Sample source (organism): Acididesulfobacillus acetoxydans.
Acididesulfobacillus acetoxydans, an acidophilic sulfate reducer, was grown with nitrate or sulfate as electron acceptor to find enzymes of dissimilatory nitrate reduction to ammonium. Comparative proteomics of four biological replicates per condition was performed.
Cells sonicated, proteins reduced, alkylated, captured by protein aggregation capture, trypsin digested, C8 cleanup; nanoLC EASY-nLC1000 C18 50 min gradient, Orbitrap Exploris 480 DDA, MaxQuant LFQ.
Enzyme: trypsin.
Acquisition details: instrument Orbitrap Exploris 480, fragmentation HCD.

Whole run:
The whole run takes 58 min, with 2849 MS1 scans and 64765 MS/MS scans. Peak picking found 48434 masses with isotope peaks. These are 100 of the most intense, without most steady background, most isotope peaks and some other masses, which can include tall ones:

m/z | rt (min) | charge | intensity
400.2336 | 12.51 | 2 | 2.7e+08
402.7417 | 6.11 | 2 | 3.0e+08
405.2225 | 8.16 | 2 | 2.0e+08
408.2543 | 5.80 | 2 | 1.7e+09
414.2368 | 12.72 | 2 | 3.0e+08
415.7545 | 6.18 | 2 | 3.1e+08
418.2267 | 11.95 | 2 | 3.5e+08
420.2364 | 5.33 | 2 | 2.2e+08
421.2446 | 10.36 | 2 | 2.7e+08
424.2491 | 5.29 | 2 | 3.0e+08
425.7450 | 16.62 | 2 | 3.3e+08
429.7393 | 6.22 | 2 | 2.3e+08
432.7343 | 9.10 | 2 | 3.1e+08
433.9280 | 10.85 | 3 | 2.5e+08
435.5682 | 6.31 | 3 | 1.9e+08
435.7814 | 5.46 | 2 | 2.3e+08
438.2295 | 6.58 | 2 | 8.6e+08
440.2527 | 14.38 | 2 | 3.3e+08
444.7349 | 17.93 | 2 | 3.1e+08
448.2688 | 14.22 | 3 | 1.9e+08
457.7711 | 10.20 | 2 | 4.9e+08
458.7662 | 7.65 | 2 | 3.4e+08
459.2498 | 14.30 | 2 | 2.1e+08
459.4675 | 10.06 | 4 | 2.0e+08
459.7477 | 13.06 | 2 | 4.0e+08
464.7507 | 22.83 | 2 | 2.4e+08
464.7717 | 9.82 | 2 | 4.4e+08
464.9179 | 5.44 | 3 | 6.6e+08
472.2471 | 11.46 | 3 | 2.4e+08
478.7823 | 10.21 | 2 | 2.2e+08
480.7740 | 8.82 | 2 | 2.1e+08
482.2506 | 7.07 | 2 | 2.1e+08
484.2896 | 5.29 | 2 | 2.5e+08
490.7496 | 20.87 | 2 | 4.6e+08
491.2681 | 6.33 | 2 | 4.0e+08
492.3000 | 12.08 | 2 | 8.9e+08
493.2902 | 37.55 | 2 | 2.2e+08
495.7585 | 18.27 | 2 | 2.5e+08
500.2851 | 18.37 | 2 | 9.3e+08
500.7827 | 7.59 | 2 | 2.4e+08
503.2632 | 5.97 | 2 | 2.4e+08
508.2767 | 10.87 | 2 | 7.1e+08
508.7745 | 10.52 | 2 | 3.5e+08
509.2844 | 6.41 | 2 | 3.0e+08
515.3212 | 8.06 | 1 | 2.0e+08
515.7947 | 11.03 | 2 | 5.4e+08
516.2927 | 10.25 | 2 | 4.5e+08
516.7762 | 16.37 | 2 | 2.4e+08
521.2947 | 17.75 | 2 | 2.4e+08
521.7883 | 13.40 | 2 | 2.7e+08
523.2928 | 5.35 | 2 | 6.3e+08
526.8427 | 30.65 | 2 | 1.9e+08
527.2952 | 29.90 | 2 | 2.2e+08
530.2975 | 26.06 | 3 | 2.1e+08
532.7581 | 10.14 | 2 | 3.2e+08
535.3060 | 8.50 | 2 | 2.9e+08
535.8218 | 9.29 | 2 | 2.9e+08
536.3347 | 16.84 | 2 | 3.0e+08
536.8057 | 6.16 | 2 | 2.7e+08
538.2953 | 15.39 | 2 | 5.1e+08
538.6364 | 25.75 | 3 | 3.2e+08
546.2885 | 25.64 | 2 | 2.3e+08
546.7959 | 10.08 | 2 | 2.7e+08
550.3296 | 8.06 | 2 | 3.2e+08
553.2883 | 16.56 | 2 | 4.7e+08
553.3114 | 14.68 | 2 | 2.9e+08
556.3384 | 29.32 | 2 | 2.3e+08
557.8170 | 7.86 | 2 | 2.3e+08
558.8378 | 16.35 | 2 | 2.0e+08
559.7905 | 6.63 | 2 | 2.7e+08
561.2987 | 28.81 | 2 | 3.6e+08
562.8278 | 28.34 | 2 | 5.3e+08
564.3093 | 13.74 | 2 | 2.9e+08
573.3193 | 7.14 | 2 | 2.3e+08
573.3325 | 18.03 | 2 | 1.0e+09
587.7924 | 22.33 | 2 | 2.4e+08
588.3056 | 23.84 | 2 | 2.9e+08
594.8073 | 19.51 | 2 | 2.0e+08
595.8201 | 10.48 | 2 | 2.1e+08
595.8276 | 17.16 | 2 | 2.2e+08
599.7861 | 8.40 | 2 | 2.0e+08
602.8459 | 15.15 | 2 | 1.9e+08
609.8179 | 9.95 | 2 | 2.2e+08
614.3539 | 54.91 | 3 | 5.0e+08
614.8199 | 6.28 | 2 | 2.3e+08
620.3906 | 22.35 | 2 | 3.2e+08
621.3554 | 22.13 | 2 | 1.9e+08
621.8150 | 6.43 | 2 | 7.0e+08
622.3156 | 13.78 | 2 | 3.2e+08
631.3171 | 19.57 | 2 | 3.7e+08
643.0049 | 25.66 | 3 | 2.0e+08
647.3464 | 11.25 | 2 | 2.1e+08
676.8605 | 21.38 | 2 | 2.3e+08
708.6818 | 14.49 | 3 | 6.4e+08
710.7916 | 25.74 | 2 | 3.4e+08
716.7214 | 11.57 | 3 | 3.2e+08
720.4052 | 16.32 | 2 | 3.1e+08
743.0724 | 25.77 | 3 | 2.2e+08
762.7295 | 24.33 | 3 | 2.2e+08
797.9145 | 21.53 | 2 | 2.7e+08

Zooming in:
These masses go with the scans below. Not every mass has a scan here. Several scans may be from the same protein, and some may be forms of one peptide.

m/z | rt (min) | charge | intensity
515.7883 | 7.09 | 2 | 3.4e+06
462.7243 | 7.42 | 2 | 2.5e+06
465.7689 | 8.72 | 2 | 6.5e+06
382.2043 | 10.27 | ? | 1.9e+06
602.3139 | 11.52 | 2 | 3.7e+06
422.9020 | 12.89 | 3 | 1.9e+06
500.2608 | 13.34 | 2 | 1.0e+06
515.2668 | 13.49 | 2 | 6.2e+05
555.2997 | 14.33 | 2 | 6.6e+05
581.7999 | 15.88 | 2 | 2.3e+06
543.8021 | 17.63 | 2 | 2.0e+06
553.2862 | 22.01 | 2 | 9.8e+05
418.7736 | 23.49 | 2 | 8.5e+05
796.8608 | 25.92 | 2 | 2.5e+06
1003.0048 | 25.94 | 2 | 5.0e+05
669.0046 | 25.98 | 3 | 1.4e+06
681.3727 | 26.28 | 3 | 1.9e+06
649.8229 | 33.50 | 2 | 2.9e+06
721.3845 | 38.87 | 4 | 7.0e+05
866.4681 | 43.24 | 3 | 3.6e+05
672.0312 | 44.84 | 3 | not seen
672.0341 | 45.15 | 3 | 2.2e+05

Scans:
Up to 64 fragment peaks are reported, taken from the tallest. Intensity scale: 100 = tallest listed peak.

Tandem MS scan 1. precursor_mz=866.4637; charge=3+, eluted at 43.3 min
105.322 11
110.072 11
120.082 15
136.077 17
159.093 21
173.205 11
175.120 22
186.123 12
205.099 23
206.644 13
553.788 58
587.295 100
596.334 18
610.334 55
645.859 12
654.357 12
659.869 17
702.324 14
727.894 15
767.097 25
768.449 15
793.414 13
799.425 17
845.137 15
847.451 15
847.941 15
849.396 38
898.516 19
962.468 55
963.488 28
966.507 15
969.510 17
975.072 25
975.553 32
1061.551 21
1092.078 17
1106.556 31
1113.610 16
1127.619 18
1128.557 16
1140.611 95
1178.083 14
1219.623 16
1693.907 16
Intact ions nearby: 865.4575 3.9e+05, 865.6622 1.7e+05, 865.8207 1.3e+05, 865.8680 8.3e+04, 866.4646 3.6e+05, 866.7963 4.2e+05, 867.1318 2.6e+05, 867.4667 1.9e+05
Assignment: FGLPGGTLRPGSPADLVLFDPEWR
Confidence: fairly high
Annotation: 120.082 Imm-F, 159.093 Imm-W, 175.120 y1+, 205.099 b2+, 587.295 y4+, 610.334 b13-H2O++, 645.859 b14-H2O++, 702.324 y5+, 849.396 y6+, 962.468 y7+, 1061.551 y8+, 1092.078 y20++, 1140.611 b12+

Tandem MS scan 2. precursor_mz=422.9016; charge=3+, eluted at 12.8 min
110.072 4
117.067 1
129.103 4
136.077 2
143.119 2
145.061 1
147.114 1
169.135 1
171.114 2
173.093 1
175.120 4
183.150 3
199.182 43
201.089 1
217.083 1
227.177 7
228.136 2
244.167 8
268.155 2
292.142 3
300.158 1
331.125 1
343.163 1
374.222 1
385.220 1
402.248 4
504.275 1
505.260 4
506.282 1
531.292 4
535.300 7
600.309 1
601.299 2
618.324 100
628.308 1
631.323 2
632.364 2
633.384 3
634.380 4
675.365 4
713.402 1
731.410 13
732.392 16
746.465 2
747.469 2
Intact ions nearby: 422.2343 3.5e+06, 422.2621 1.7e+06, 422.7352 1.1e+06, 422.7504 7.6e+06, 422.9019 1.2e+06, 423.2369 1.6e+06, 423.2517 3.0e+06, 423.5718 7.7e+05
Assignment: AEVVYAVPGHPK
Confidence: fairly high
Annotation: 110.072 Imm-H, 129.103 y1-H2O+, 136.077 Imm-Y, 147.114 y1+, 173.093 a2+, 201.089 b2+, 244.167 y2+, 268.155 y5++, 300.158 b3+, 535.300 y5+, 732.392 b7+
Further peaks fit a co-eluting peptide: LISENLR/2 at m/z 422.75, with 175.120 y1+, 227.177 b2+, 402.248 y3+, 531.292 y4+, 618.324 y5+, 731.410 y6+

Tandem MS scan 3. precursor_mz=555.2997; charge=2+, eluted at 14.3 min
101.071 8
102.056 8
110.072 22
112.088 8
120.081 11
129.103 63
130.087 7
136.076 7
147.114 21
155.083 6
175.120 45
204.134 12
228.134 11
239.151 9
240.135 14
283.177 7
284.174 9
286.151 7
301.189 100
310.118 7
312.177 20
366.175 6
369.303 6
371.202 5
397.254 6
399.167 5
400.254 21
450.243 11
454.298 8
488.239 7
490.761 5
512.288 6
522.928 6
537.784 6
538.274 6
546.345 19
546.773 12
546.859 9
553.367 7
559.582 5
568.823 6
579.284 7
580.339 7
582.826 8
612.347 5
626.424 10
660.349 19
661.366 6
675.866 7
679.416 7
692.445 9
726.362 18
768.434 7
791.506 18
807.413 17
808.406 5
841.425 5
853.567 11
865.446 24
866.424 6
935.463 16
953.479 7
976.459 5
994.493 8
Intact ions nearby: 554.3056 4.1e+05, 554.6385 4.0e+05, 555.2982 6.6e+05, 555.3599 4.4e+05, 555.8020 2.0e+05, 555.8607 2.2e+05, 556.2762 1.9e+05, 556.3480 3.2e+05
Assignment: VQRFEFQR
Confidence: high
Annotation: 101.071 Imm-Q, 102.056 Imm-E, 112.088 Imm-R-NH3, 120.081 Imm-F, 175.120 y1+, 228.134 b2+, 286.151 y2-NH3+, 450.243 y3+, 546.773 precursor-NH3++, 579.284 y4+, 660.349 b5+, 726.362 y5+, 807.413 b6+, 865.446 y6-NH3+, 935.463 b7+
Further peaks fit a co-eluting peptide: QKNILIVPGK/2 at m/z 555.36, with 147.114 y1+, 204.134 y2+, 301.189 y3+, 371.202 b3+, 400.254 y4+, 626.424 y6+

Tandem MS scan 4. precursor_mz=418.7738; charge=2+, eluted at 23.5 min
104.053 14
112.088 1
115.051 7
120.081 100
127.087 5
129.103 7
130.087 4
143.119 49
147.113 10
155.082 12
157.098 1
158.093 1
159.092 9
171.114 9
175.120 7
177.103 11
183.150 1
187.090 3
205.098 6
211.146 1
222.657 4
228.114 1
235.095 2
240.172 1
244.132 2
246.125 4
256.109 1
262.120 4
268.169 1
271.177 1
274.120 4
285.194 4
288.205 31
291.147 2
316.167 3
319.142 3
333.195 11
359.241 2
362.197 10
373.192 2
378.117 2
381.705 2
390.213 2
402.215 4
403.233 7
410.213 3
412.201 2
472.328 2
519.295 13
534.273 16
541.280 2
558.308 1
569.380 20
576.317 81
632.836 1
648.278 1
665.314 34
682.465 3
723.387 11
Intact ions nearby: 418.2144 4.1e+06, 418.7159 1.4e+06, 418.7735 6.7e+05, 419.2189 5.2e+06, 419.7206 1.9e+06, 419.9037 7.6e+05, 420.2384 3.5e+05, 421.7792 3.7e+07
Assignment: GPLPILAR
Confidence: fairly high
Other possibilities: GPLPIALR (very low)
Annotation (first sequence): 112.088 Imm-R-NH3, 127.087 a2+, 155.082 b2+, 158.093 y1-NH3+, 175.120 y1+, 240.172 a3+, 268.169 b3+, 285.194 y5++, 359.241 y3+, 472.328 y4+, 569.380 y5+, 682.465 y6+
Further peaks fit a co-eluting peptide: GGFGVSWK/2 at m/z 419.22, with 115.051 b2+, 147.113 y1+, 262.120 b3+, 319.142 b4+, 333.195 y2+, 519.295 y4+, 576.317 y5+, 723.387 y6+

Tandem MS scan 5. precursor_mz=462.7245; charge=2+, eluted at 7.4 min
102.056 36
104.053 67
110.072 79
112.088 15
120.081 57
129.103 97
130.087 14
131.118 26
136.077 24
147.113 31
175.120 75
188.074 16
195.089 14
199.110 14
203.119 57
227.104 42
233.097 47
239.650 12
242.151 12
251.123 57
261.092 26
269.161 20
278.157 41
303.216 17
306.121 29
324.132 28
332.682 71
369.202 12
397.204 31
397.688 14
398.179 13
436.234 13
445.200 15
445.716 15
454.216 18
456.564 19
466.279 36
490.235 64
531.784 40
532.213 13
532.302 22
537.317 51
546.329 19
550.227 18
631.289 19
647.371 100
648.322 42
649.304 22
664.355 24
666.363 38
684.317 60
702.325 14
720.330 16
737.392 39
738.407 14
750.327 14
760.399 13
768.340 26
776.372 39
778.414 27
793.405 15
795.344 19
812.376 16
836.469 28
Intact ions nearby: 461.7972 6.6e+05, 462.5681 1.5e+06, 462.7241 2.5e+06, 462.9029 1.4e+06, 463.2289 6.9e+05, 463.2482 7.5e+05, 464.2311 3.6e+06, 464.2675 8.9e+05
Assignment: no peptide assigned
Part of the spectrum fits: EGHPEVAEAYKR/3 at m/z 462.57, with 175.120 y1+, 303.216 y2+, 324.132 b3+, 466.279 y3+, 537.317 y4+, 550.227 b5+, 720.330 b7+, 737.392 y6+

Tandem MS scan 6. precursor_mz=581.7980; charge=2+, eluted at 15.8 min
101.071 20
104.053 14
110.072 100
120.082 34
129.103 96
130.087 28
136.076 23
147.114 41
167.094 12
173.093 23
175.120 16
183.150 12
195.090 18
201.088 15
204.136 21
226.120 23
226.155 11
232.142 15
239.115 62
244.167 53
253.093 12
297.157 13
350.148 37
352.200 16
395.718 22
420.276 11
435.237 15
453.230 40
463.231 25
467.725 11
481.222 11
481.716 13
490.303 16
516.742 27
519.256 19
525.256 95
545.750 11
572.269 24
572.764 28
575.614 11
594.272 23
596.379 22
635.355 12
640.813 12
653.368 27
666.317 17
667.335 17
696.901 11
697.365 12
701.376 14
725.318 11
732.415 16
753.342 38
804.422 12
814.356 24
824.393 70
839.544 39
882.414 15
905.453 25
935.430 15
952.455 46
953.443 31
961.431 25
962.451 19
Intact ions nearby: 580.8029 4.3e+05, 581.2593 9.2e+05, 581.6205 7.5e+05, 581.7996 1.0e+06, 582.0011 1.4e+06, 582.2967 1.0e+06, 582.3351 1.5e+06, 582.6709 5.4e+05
Assignment: LPQASFAGTDR
Confidence: high
Annotation: 101.071 Imm-Q, 120.082 Imm-F, 175.120 y1+, 183.150 a2+, 297.157 int(PQA), 467.725 y9-H2O++, 516.742 y10-NH3++, 519.256 y5+, 525.256 y10++, 666.317 y6+, 697.365 b7-H2O+, 753.342 y7+, 824.393 y8+, 935.430 y9-NH3+, 952.455 y9+
Further peaks fit a co-eluting peptide: THLSLTHDPTLKGVPK/3 at m/z 582.00, with 147.114 y1+, 239.115 b2+, 244.167 y2+, 352.200 b3+, 653.368 b6+, 839.544 y8+, 905.453 b8+

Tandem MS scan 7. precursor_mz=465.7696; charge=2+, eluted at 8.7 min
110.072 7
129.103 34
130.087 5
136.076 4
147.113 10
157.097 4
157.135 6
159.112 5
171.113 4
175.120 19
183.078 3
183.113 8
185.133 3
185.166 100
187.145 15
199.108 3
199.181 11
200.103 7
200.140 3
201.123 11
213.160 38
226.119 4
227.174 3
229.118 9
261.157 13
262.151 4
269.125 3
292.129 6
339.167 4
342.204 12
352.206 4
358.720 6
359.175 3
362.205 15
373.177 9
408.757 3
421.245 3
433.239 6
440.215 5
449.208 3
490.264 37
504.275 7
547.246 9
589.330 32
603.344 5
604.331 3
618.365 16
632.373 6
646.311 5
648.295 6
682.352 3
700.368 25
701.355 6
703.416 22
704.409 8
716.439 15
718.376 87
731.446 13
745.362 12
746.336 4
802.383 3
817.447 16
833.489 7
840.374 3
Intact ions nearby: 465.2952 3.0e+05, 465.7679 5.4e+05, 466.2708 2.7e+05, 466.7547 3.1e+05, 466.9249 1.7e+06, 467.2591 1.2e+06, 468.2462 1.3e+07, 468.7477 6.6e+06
Assignment: LVEVGATNK
Confidence: high
Annotation: 129.103 y1-H2O+, 130.087 y1-NH3+, 147.113 y1+, 157.097 int(VG), 185.166 a2+, 201.123 int(VE-CO), 213.160 b2+, 229.118 int(VE), 261.157 y2+, 342.204 b3+, 362.205 y3+, 433.239 y4+, 490.264 y5+, 589.330 y6+, 700.368 y7-H2O+, 701.355 y7-NH3+, 718.376 y7+, 817.447 y8+

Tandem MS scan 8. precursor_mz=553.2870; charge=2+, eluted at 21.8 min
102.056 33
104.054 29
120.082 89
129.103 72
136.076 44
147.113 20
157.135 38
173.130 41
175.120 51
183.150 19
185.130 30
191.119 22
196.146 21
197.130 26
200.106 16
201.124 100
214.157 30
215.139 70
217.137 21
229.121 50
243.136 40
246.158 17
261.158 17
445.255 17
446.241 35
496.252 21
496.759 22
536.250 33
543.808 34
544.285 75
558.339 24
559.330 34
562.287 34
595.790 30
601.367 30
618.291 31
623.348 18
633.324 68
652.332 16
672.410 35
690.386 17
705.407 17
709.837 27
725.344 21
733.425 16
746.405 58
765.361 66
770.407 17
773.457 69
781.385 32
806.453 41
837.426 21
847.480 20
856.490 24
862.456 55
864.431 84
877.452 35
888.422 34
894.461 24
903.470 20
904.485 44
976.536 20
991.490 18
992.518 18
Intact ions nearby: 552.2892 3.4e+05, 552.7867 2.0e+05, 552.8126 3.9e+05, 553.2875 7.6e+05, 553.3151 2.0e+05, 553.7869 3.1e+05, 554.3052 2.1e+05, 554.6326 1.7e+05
Assignment: DLMLAAETGGK
Confidence: high
Annotation: 102.056 Imm-E, 104.054 Imm-M, 129.103 y1-H2O+, 147.113 y1+, 201.124 a2+, 229.121 b2+, 261.158 y3+, 544.285 b5+, 562.287 y6+, 633.324 y7+, 746.405 y8+, 877.452 y9+

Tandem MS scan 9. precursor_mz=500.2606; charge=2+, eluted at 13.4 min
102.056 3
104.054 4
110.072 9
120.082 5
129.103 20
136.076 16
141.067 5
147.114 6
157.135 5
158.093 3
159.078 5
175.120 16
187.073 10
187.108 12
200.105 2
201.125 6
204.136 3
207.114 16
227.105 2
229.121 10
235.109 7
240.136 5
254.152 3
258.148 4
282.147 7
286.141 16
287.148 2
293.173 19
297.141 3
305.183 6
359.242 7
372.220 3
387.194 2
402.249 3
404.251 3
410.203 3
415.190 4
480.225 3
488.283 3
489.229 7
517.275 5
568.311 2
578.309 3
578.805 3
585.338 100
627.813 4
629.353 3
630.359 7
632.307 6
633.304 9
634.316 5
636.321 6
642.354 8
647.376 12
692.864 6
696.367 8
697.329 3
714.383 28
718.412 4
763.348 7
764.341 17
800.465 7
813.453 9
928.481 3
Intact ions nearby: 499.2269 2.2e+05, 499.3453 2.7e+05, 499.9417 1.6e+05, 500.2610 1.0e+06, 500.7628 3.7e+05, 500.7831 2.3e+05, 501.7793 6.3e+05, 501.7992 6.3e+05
Assignment: ADVEPEALR
Confidence: high
Annotation: 102.056 Imm-E, 158.093 y1-NH3+, 159.078 a2+, 175.120 y1+, 187.073 b2+, 201.125 int(VE-CO), 227.105 int(EP), 229.121 int(VE), 258.148 a3+, 286.141 b3+, 293.173 y5++, 359.242 y3+, 415.190 b4+, 488.283 y4+, 568.311 y5-NH3+, 585.338 y5+, 696.367 y6-H2O+, 714.383 y6+, 813.453 y7+, 928.481 y8+
Further peaks fit a co-eluting peptide: AYMDDVAGR/2 at m/z 499.23, with 235.109 b2+, 402.249 y4+, 517.275 y5+, 632.307 y6+, 763.348 y7+

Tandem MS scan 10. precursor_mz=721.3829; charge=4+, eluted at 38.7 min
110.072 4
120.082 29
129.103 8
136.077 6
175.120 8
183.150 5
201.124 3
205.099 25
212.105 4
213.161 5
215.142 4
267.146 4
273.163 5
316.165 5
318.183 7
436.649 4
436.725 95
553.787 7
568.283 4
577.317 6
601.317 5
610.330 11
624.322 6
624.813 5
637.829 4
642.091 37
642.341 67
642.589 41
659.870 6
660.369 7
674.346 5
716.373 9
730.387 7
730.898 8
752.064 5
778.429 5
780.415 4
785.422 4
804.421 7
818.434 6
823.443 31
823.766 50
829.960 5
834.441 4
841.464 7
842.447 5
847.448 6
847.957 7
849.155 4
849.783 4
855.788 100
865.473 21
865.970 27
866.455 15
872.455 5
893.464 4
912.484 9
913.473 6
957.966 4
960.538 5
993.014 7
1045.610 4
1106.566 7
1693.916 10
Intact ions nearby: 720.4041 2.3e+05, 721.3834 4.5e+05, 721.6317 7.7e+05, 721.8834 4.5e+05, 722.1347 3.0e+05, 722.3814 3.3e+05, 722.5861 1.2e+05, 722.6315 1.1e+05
Assignment: FGLPGGTLRPGSPADLVLFDPEWRER
Confidence: fairly high
Annotation: 120.082 Imm-F, 175.120 y1+, 205.099 b2+, 212.105 int(PGG), 213.161 int(LV), 215.142 int(TL), 318.183 b3+, 436.725 y6++, 610.330 b13-H2O++, 624.322 y9++, 642.091 y23++++, 642.341 y23++++ isotope, 642.589 y23++++ 2nd isotope, 730.387 y11++, 785.422 y20+++, 804.421 y21+++, 818.434 b17++, 823.443 y22+++, 855.788 y23+++, 865.970 b18-H2O++, 872.455 y6+, 893.464 y24+++, 912.484 y25+++

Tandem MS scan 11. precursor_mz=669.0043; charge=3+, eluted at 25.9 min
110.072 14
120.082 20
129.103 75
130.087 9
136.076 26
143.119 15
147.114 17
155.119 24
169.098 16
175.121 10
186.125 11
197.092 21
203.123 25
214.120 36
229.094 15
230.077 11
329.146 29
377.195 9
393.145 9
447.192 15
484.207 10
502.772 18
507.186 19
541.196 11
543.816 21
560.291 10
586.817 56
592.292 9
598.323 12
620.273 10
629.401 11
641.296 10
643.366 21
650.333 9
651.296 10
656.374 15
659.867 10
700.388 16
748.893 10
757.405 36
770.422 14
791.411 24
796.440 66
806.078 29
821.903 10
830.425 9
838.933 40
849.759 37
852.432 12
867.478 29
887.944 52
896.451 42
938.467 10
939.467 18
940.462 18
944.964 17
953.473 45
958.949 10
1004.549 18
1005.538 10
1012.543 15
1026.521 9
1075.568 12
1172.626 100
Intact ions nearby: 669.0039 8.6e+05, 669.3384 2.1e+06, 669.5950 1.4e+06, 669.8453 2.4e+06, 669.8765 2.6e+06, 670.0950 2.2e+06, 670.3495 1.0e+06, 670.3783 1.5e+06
Assignment: VMPEQEWSQNFGPSKLK
Confidence: fairly high
Annotation: 120.082 Imm-F, 129.103 y1-H2O+, 130.087 y1-NH3+, 147.114 y1+, 203.123 a2+, 629.401 y6+, 830.425 y14-H2O++, 887.944 y15++, 944.964 y16-NH3++, 953.473 y16++

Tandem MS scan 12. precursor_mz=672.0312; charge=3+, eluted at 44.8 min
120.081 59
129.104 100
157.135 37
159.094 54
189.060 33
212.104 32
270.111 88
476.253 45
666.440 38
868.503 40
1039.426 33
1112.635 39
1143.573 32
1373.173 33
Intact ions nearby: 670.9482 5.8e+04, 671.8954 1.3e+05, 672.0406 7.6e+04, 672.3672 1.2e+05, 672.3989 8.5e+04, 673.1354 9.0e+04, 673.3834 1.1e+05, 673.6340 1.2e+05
Assignment: GPDLPVWHMLAMPPALLR
Confidence: low
Annotation: 159.094 Imm-W, 270.111 b3+, 666.440 y6+, 868.503 y8+, 1112.635 y10+

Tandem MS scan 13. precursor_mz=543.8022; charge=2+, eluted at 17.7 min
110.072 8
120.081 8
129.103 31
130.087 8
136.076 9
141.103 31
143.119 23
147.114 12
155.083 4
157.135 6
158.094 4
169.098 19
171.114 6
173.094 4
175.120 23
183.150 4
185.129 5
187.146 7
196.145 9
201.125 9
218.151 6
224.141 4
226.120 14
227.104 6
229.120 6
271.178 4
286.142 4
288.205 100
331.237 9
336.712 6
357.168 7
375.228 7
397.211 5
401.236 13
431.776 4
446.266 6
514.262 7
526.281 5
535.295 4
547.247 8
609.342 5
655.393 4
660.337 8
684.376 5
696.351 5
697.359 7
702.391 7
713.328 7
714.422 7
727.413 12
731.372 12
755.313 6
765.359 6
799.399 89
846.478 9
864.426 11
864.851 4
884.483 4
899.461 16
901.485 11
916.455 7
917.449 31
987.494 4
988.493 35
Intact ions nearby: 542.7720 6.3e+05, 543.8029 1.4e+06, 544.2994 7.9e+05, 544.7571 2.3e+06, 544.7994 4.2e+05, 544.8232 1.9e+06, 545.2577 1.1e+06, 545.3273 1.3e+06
Assignment: GIDEIRDLR
Confidence: high
Annotation: 143.119 a2+, 158.094 y1-NH3+, 171.114 b2+, 175.120 y1+, 271.178 y2-NH3+, 286.142 b3+, 288.205 y2+, 336.712 y5++, 401.236 y6++, 514.262 int(DEIR), 655.393 y5-NH3+, 684.376 b6+, 799.399 b7+, 899.461 y7-NH3+

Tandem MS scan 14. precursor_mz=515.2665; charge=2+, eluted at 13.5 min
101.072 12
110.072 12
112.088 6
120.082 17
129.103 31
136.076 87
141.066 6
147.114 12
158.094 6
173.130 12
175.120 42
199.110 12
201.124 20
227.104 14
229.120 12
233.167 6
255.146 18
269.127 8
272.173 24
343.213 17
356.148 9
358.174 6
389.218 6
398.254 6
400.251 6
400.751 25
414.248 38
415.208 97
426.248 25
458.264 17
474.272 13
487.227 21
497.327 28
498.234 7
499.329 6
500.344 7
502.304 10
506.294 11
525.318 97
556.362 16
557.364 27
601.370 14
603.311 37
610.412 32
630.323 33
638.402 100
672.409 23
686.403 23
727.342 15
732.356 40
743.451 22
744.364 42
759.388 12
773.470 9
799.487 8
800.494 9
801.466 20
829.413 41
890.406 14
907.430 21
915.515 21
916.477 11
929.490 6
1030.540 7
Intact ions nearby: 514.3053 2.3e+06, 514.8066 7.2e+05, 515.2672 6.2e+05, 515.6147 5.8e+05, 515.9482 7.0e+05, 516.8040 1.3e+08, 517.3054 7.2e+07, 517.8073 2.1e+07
Assignment: LSPEEVAER
Confidence: high
Annotation: 112.088 Imm-R-NH3, 158.094 y1-NH3+, 173.130 a2+, 175.120 y1+, 201.124 b2+, 356.148 int(PEE), 358.174 y3-NH3+, 415.208 y7++, 474.272 y4+, 603.311 y5+, 732.356 y6+, 829.413 y7+
Further peaks fit a co-eluting peptide: GTQAAVLVDR/2 at m/z 515.29, with 389.218 y3+, 502.304 y4+, 601.370 y5+, 672.409 y6+

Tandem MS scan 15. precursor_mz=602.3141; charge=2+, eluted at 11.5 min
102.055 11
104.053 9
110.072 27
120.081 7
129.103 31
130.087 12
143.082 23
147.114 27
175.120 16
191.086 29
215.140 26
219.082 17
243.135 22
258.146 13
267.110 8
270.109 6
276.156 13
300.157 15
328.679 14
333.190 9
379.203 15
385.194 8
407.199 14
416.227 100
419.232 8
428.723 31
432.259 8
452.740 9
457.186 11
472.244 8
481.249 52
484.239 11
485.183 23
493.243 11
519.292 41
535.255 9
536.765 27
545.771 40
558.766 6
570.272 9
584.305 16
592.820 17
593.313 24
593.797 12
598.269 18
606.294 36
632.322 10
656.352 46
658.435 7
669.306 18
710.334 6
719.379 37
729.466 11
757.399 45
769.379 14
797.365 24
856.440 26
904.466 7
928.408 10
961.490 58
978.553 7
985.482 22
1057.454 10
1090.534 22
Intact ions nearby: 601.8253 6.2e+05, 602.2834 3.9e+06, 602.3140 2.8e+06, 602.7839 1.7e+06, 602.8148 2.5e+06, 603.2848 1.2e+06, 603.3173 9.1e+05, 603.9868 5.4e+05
Assignment: IEGFTHSVSAR
Confidence: high
Annotation: 102.055 Imm-E, 110.072 Imm-H, 120.081 Imm-F, 175.120 y1+, 215.140 a2+, 243.135 b2+, 258.146 int(VSA), 300.157 b3+, 328.679 y6++, 333.190 y3+, 379.203 y7++, 432.259 y4+, 452.740 y8++, 472.244 y9-H2O++, 481.249 y9++, 519.292 y5+, 536.765 y10-H2O++, 545.771 y10++, 593.313 precursor-H2O++, 593.797 precursor-NH3++, 656.352 y6+, 757.399 y7+, 904.466 y8+, 961.490 y9+, 1090.534 y10+
Further peaks fit a co-eluting peptide: SMEHLAQMEK/2 at m/z 602.28, with 147.114 y1+, 219.082 b2+, 276.156 y2+, 407.199 y3+, 485.183 b4+, 535.255 y4+, 598.269 b5+, 606.294 y5+, 669.306 b6+, 719.379 y6+, 797.365 b7+, 856.440 y7+, 928.408 b8+, 985.482 y8+, 1057.454 b9+

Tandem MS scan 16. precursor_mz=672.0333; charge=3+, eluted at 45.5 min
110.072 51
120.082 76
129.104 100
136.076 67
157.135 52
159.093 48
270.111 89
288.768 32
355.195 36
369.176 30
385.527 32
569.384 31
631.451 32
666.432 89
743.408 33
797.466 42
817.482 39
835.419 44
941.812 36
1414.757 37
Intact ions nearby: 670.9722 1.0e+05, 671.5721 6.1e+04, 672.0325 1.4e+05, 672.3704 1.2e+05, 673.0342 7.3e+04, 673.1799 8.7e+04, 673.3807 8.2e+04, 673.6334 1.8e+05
Assignment: GPDLPVWHMLAMPPALLR
Confidence: low
Annotation: 110.072 Imm-H, 159.093 Imm-W, 270.111 b3+, 569.384 y5+, 666.432 y6+, 797.466 y7+

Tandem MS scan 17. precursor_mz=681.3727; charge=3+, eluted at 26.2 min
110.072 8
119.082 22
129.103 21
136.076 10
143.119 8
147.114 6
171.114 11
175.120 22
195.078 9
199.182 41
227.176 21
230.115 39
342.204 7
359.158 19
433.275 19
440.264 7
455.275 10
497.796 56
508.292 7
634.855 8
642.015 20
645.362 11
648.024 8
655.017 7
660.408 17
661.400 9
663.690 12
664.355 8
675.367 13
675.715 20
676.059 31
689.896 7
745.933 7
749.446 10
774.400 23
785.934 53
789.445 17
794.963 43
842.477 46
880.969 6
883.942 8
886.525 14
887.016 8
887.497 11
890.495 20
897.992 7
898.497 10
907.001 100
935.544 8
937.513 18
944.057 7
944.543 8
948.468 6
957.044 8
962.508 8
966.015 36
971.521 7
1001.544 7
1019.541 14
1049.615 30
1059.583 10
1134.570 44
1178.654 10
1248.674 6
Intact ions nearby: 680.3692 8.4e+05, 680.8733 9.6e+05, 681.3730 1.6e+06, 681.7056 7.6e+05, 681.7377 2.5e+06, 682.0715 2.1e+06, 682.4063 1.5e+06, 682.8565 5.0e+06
Assignment: TQEIGQRVDKLEEEIVR
Confidence: high
Annotation: 175.120 y1+, 230.115 b2+, 342.204 int(EIV), 359.158 b3+, 508.292 y8++, 634.855 b11++, 645.362 y5+, 675.367 precursor-H2O+++, 774.400 y6+, 785.934 y13++, 842.477 y14++, 887.497 y7+, 897.992 y15-H2O++, 898.497 y15-NH3++, 907.001 y15++, 962.508 y16-NH3++
Further peaks fit a co-eluting peptide: LGAGRPLGLVDEVGRLPAPR/3 at m/z 681.74, with 171.114 b2+, 440.264 y4+, 455.275 b5+, 1049.615 b11+, 1178.654 b12+

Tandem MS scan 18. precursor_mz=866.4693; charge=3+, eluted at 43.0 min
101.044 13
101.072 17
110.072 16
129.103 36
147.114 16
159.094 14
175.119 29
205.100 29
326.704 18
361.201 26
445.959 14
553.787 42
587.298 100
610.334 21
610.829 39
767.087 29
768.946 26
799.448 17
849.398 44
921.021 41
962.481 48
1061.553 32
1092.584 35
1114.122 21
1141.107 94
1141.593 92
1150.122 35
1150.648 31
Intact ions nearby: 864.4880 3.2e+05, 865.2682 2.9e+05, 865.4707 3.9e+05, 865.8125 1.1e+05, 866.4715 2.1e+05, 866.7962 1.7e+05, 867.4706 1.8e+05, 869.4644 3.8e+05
The same precursor as scan 1 and at about the same time. Shared peaks include scan 1's b2+, y1+, y4+, y6+, y7+ and y8+.
Assignment: FGLPGGTLRPGSPADLVLFDPEWR
Confidence: fairly high
Annotation: 159.094 Imm-W, 175.119 y1+, 205.100 b2+, 361.201 y2+, 587.298 y4+, 610.334 b13-H2O++, 610.829 b13-NH3++, 849.398 y6+, 962.481 y7+, 1061.553 y8+

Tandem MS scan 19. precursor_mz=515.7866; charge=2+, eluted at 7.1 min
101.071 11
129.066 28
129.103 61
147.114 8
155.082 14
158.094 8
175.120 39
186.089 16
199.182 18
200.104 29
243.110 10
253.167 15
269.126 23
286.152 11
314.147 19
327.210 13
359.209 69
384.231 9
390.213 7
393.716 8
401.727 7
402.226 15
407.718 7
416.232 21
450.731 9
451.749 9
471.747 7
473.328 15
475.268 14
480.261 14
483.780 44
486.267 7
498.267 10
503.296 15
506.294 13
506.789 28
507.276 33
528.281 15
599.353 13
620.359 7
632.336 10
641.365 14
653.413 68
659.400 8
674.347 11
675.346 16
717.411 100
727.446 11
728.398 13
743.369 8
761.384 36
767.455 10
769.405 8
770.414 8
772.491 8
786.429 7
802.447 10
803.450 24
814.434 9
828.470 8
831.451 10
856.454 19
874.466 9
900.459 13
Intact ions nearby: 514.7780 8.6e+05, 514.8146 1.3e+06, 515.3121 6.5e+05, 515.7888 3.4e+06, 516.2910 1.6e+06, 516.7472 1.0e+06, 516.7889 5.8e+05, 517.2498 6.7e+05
Assignment: LREELSQR
Confidence: high
Annotation: 101.071 Imm-Q, 158.094 y1-NH3+, 175.120 y1+, 253.167 b2-NH3+, 286.152 y2-NH3+, 390.213 y3+, 450.731 y7-NH3++, 486.267 y4-NH3+, 503.296 y4+, 507.276 precursor-NH3++, 528.281 b4+, 632.336 y5+, 641.365 b5+, 728.398 b6+, 743.369 y6-H2O+, 761.384 y6+, 856.454 b7+, 900.459 y7-NH3+

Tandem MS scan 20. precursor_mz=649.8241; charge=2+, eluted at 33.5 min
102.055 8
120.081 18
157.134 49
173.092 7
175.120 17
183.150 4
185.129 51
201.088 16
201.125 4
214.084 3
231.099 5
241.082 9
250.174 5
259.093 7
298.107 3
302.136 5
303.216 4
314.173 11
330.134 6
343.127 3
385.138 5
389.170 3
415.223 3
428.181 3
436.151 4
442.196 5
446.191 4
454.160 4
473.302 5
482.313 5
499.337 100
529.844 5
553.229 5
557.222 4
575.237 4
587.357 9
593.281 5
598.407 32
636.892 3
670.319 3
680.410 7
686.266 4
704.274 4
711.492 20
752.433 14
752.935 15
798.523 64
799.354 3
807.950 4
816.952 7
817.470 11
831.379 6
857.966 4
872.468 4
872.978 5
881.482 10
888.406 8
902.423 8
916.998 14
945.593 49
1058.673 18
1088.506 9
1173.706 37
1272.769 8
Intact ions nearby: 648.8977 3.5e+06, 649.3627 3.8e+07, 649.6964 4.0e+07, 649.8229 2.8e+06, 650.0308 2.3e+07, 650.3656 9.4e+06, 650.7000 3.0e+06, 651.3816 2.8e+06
Assignment: LPWANTMYFR
Confidence: fairly high
Annotation: 120.081 Imm-F, 175.120 y1+, 183.150 a2+, 593.281 y9++, 831.379 y6+, 902.423 y7+, 1088.506 y8+
Further peaks fit a co-eluting peptide: IAEEGSSVDLFSLVPVKR/3 at m/z 649.36, with 185.129 b2+, 303.216 y2+, 314.173 b3+, 499.337 y4+, 598.407 y5+, 711.492 y6+, 798.523 y7+, 945.593 y8+, 1058.673 y9+, 1173.706 y10+, 1272.769 y11+

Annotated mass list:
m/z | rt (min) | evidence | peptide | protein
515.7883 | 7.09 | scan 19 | LREELSQR | MazG nucleotide pyrophosphohydrolase domain protein (A0A8S0W6J5)
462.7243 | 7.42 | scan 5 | unknown | -
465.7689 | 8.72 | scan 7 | LVEVGATNK | selA
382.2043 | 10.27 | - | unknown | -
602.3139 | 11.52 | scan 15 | IEGFTHSVSAR | selA
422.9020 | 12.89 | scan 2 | AEVVYAVPGHPK | MazG nucleotide pyrophosphohydrolase domain protein (A0A8S0W6J5)
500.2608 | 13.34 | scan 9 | ADVEPEALR | DNA-directed DNA polymerase (A0A8S0Y1R6)
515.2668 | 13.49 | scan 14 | LSPEEVAER | pyrC
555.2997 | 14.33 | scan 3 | VQRFEFQR | DNA-directed DNA polymerase (A0A8S0Y1R6)
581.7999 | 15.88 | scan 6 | LPQASFAGTDR | selA
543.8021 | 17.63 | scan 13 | GIDEIRDLR | DNA-directed DNA polymerase (A0A8S0Y1R6)
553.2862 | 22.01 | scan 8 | DLMLAAETGGK | pyrC
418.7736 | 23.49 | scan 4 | GPLPILAR | selA
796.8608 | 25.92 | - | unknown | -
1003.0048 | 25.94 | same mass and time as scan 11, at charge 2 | VMPEQEWSQNFGPSKLK | Sulphur transport domain protein (A0A8S0Y276)
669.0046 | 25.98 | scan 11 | VMPEQEWSQNFGPSKLK | Sulphur transport domain protein (A0A8S0Y276)
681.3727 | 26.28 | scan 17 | TQEIGQRVDKLEEEIVR | DNA-directed DNA polymerase (A0A8S0Y1R6)
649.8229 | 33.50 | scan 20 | LPWANTMYFR | Sulphur transport domain protein (A0A8S0Y276)
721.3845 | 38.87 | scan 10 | FGLPGGTLRPGSPADLVLFDPEWRER | pyrC
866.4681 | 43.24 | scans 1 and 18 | FGLPGGTLRPGSPADLVLFDPEWR | pyrC
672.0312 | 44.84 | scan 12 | GPDLPVWHMLAMPPALLR (uncertain) | selA, if the peptide is right
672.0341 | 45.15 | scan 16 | GPDLPVWHMLAMPPALLR (uncertain) | selA, if the peptide is right

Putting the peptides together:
- Scans 1, 8, 10, 14 and 18: 4 peptides of Dihydroorotase (pyrC, A0A8S0W549). These scans cover residues 35-43, 224-234 and 369-394 of its 444 residues.
- Scans 2 and 19: 2 peptides of MazG nucleotide pyrophosphohydrolase domain protein (DEACI_0533, A0A8S0W6J5). These scans cover residues 76-95 of its 487 residues.
- Scans 3, 9, 13 and 17: 4 peptides of DNA-directed DNA polymerase (DEACI_0489, A0A8S0Y1R6). These scans cover residues 101-109, 171-178, 198-206 and 368-384 of its 632 residues.
- Scans 4, 6, 7 and 15: 4 peptides of L-seryl-tRNA(Sec) selenium transferase (selA, A0A8S0Y4G9). These scans cover residues 83-93, 246-254, 281-291 and 473-480 of its 509 residues. Scans 12 and 16 may belong here too.
- Scans 11 and 20: 2 peptides of Sulphur transport domain protein (DEACI_1008, A0A8S0Y276). These scans cover residues 54-63 and 98-114 of its 175 residues.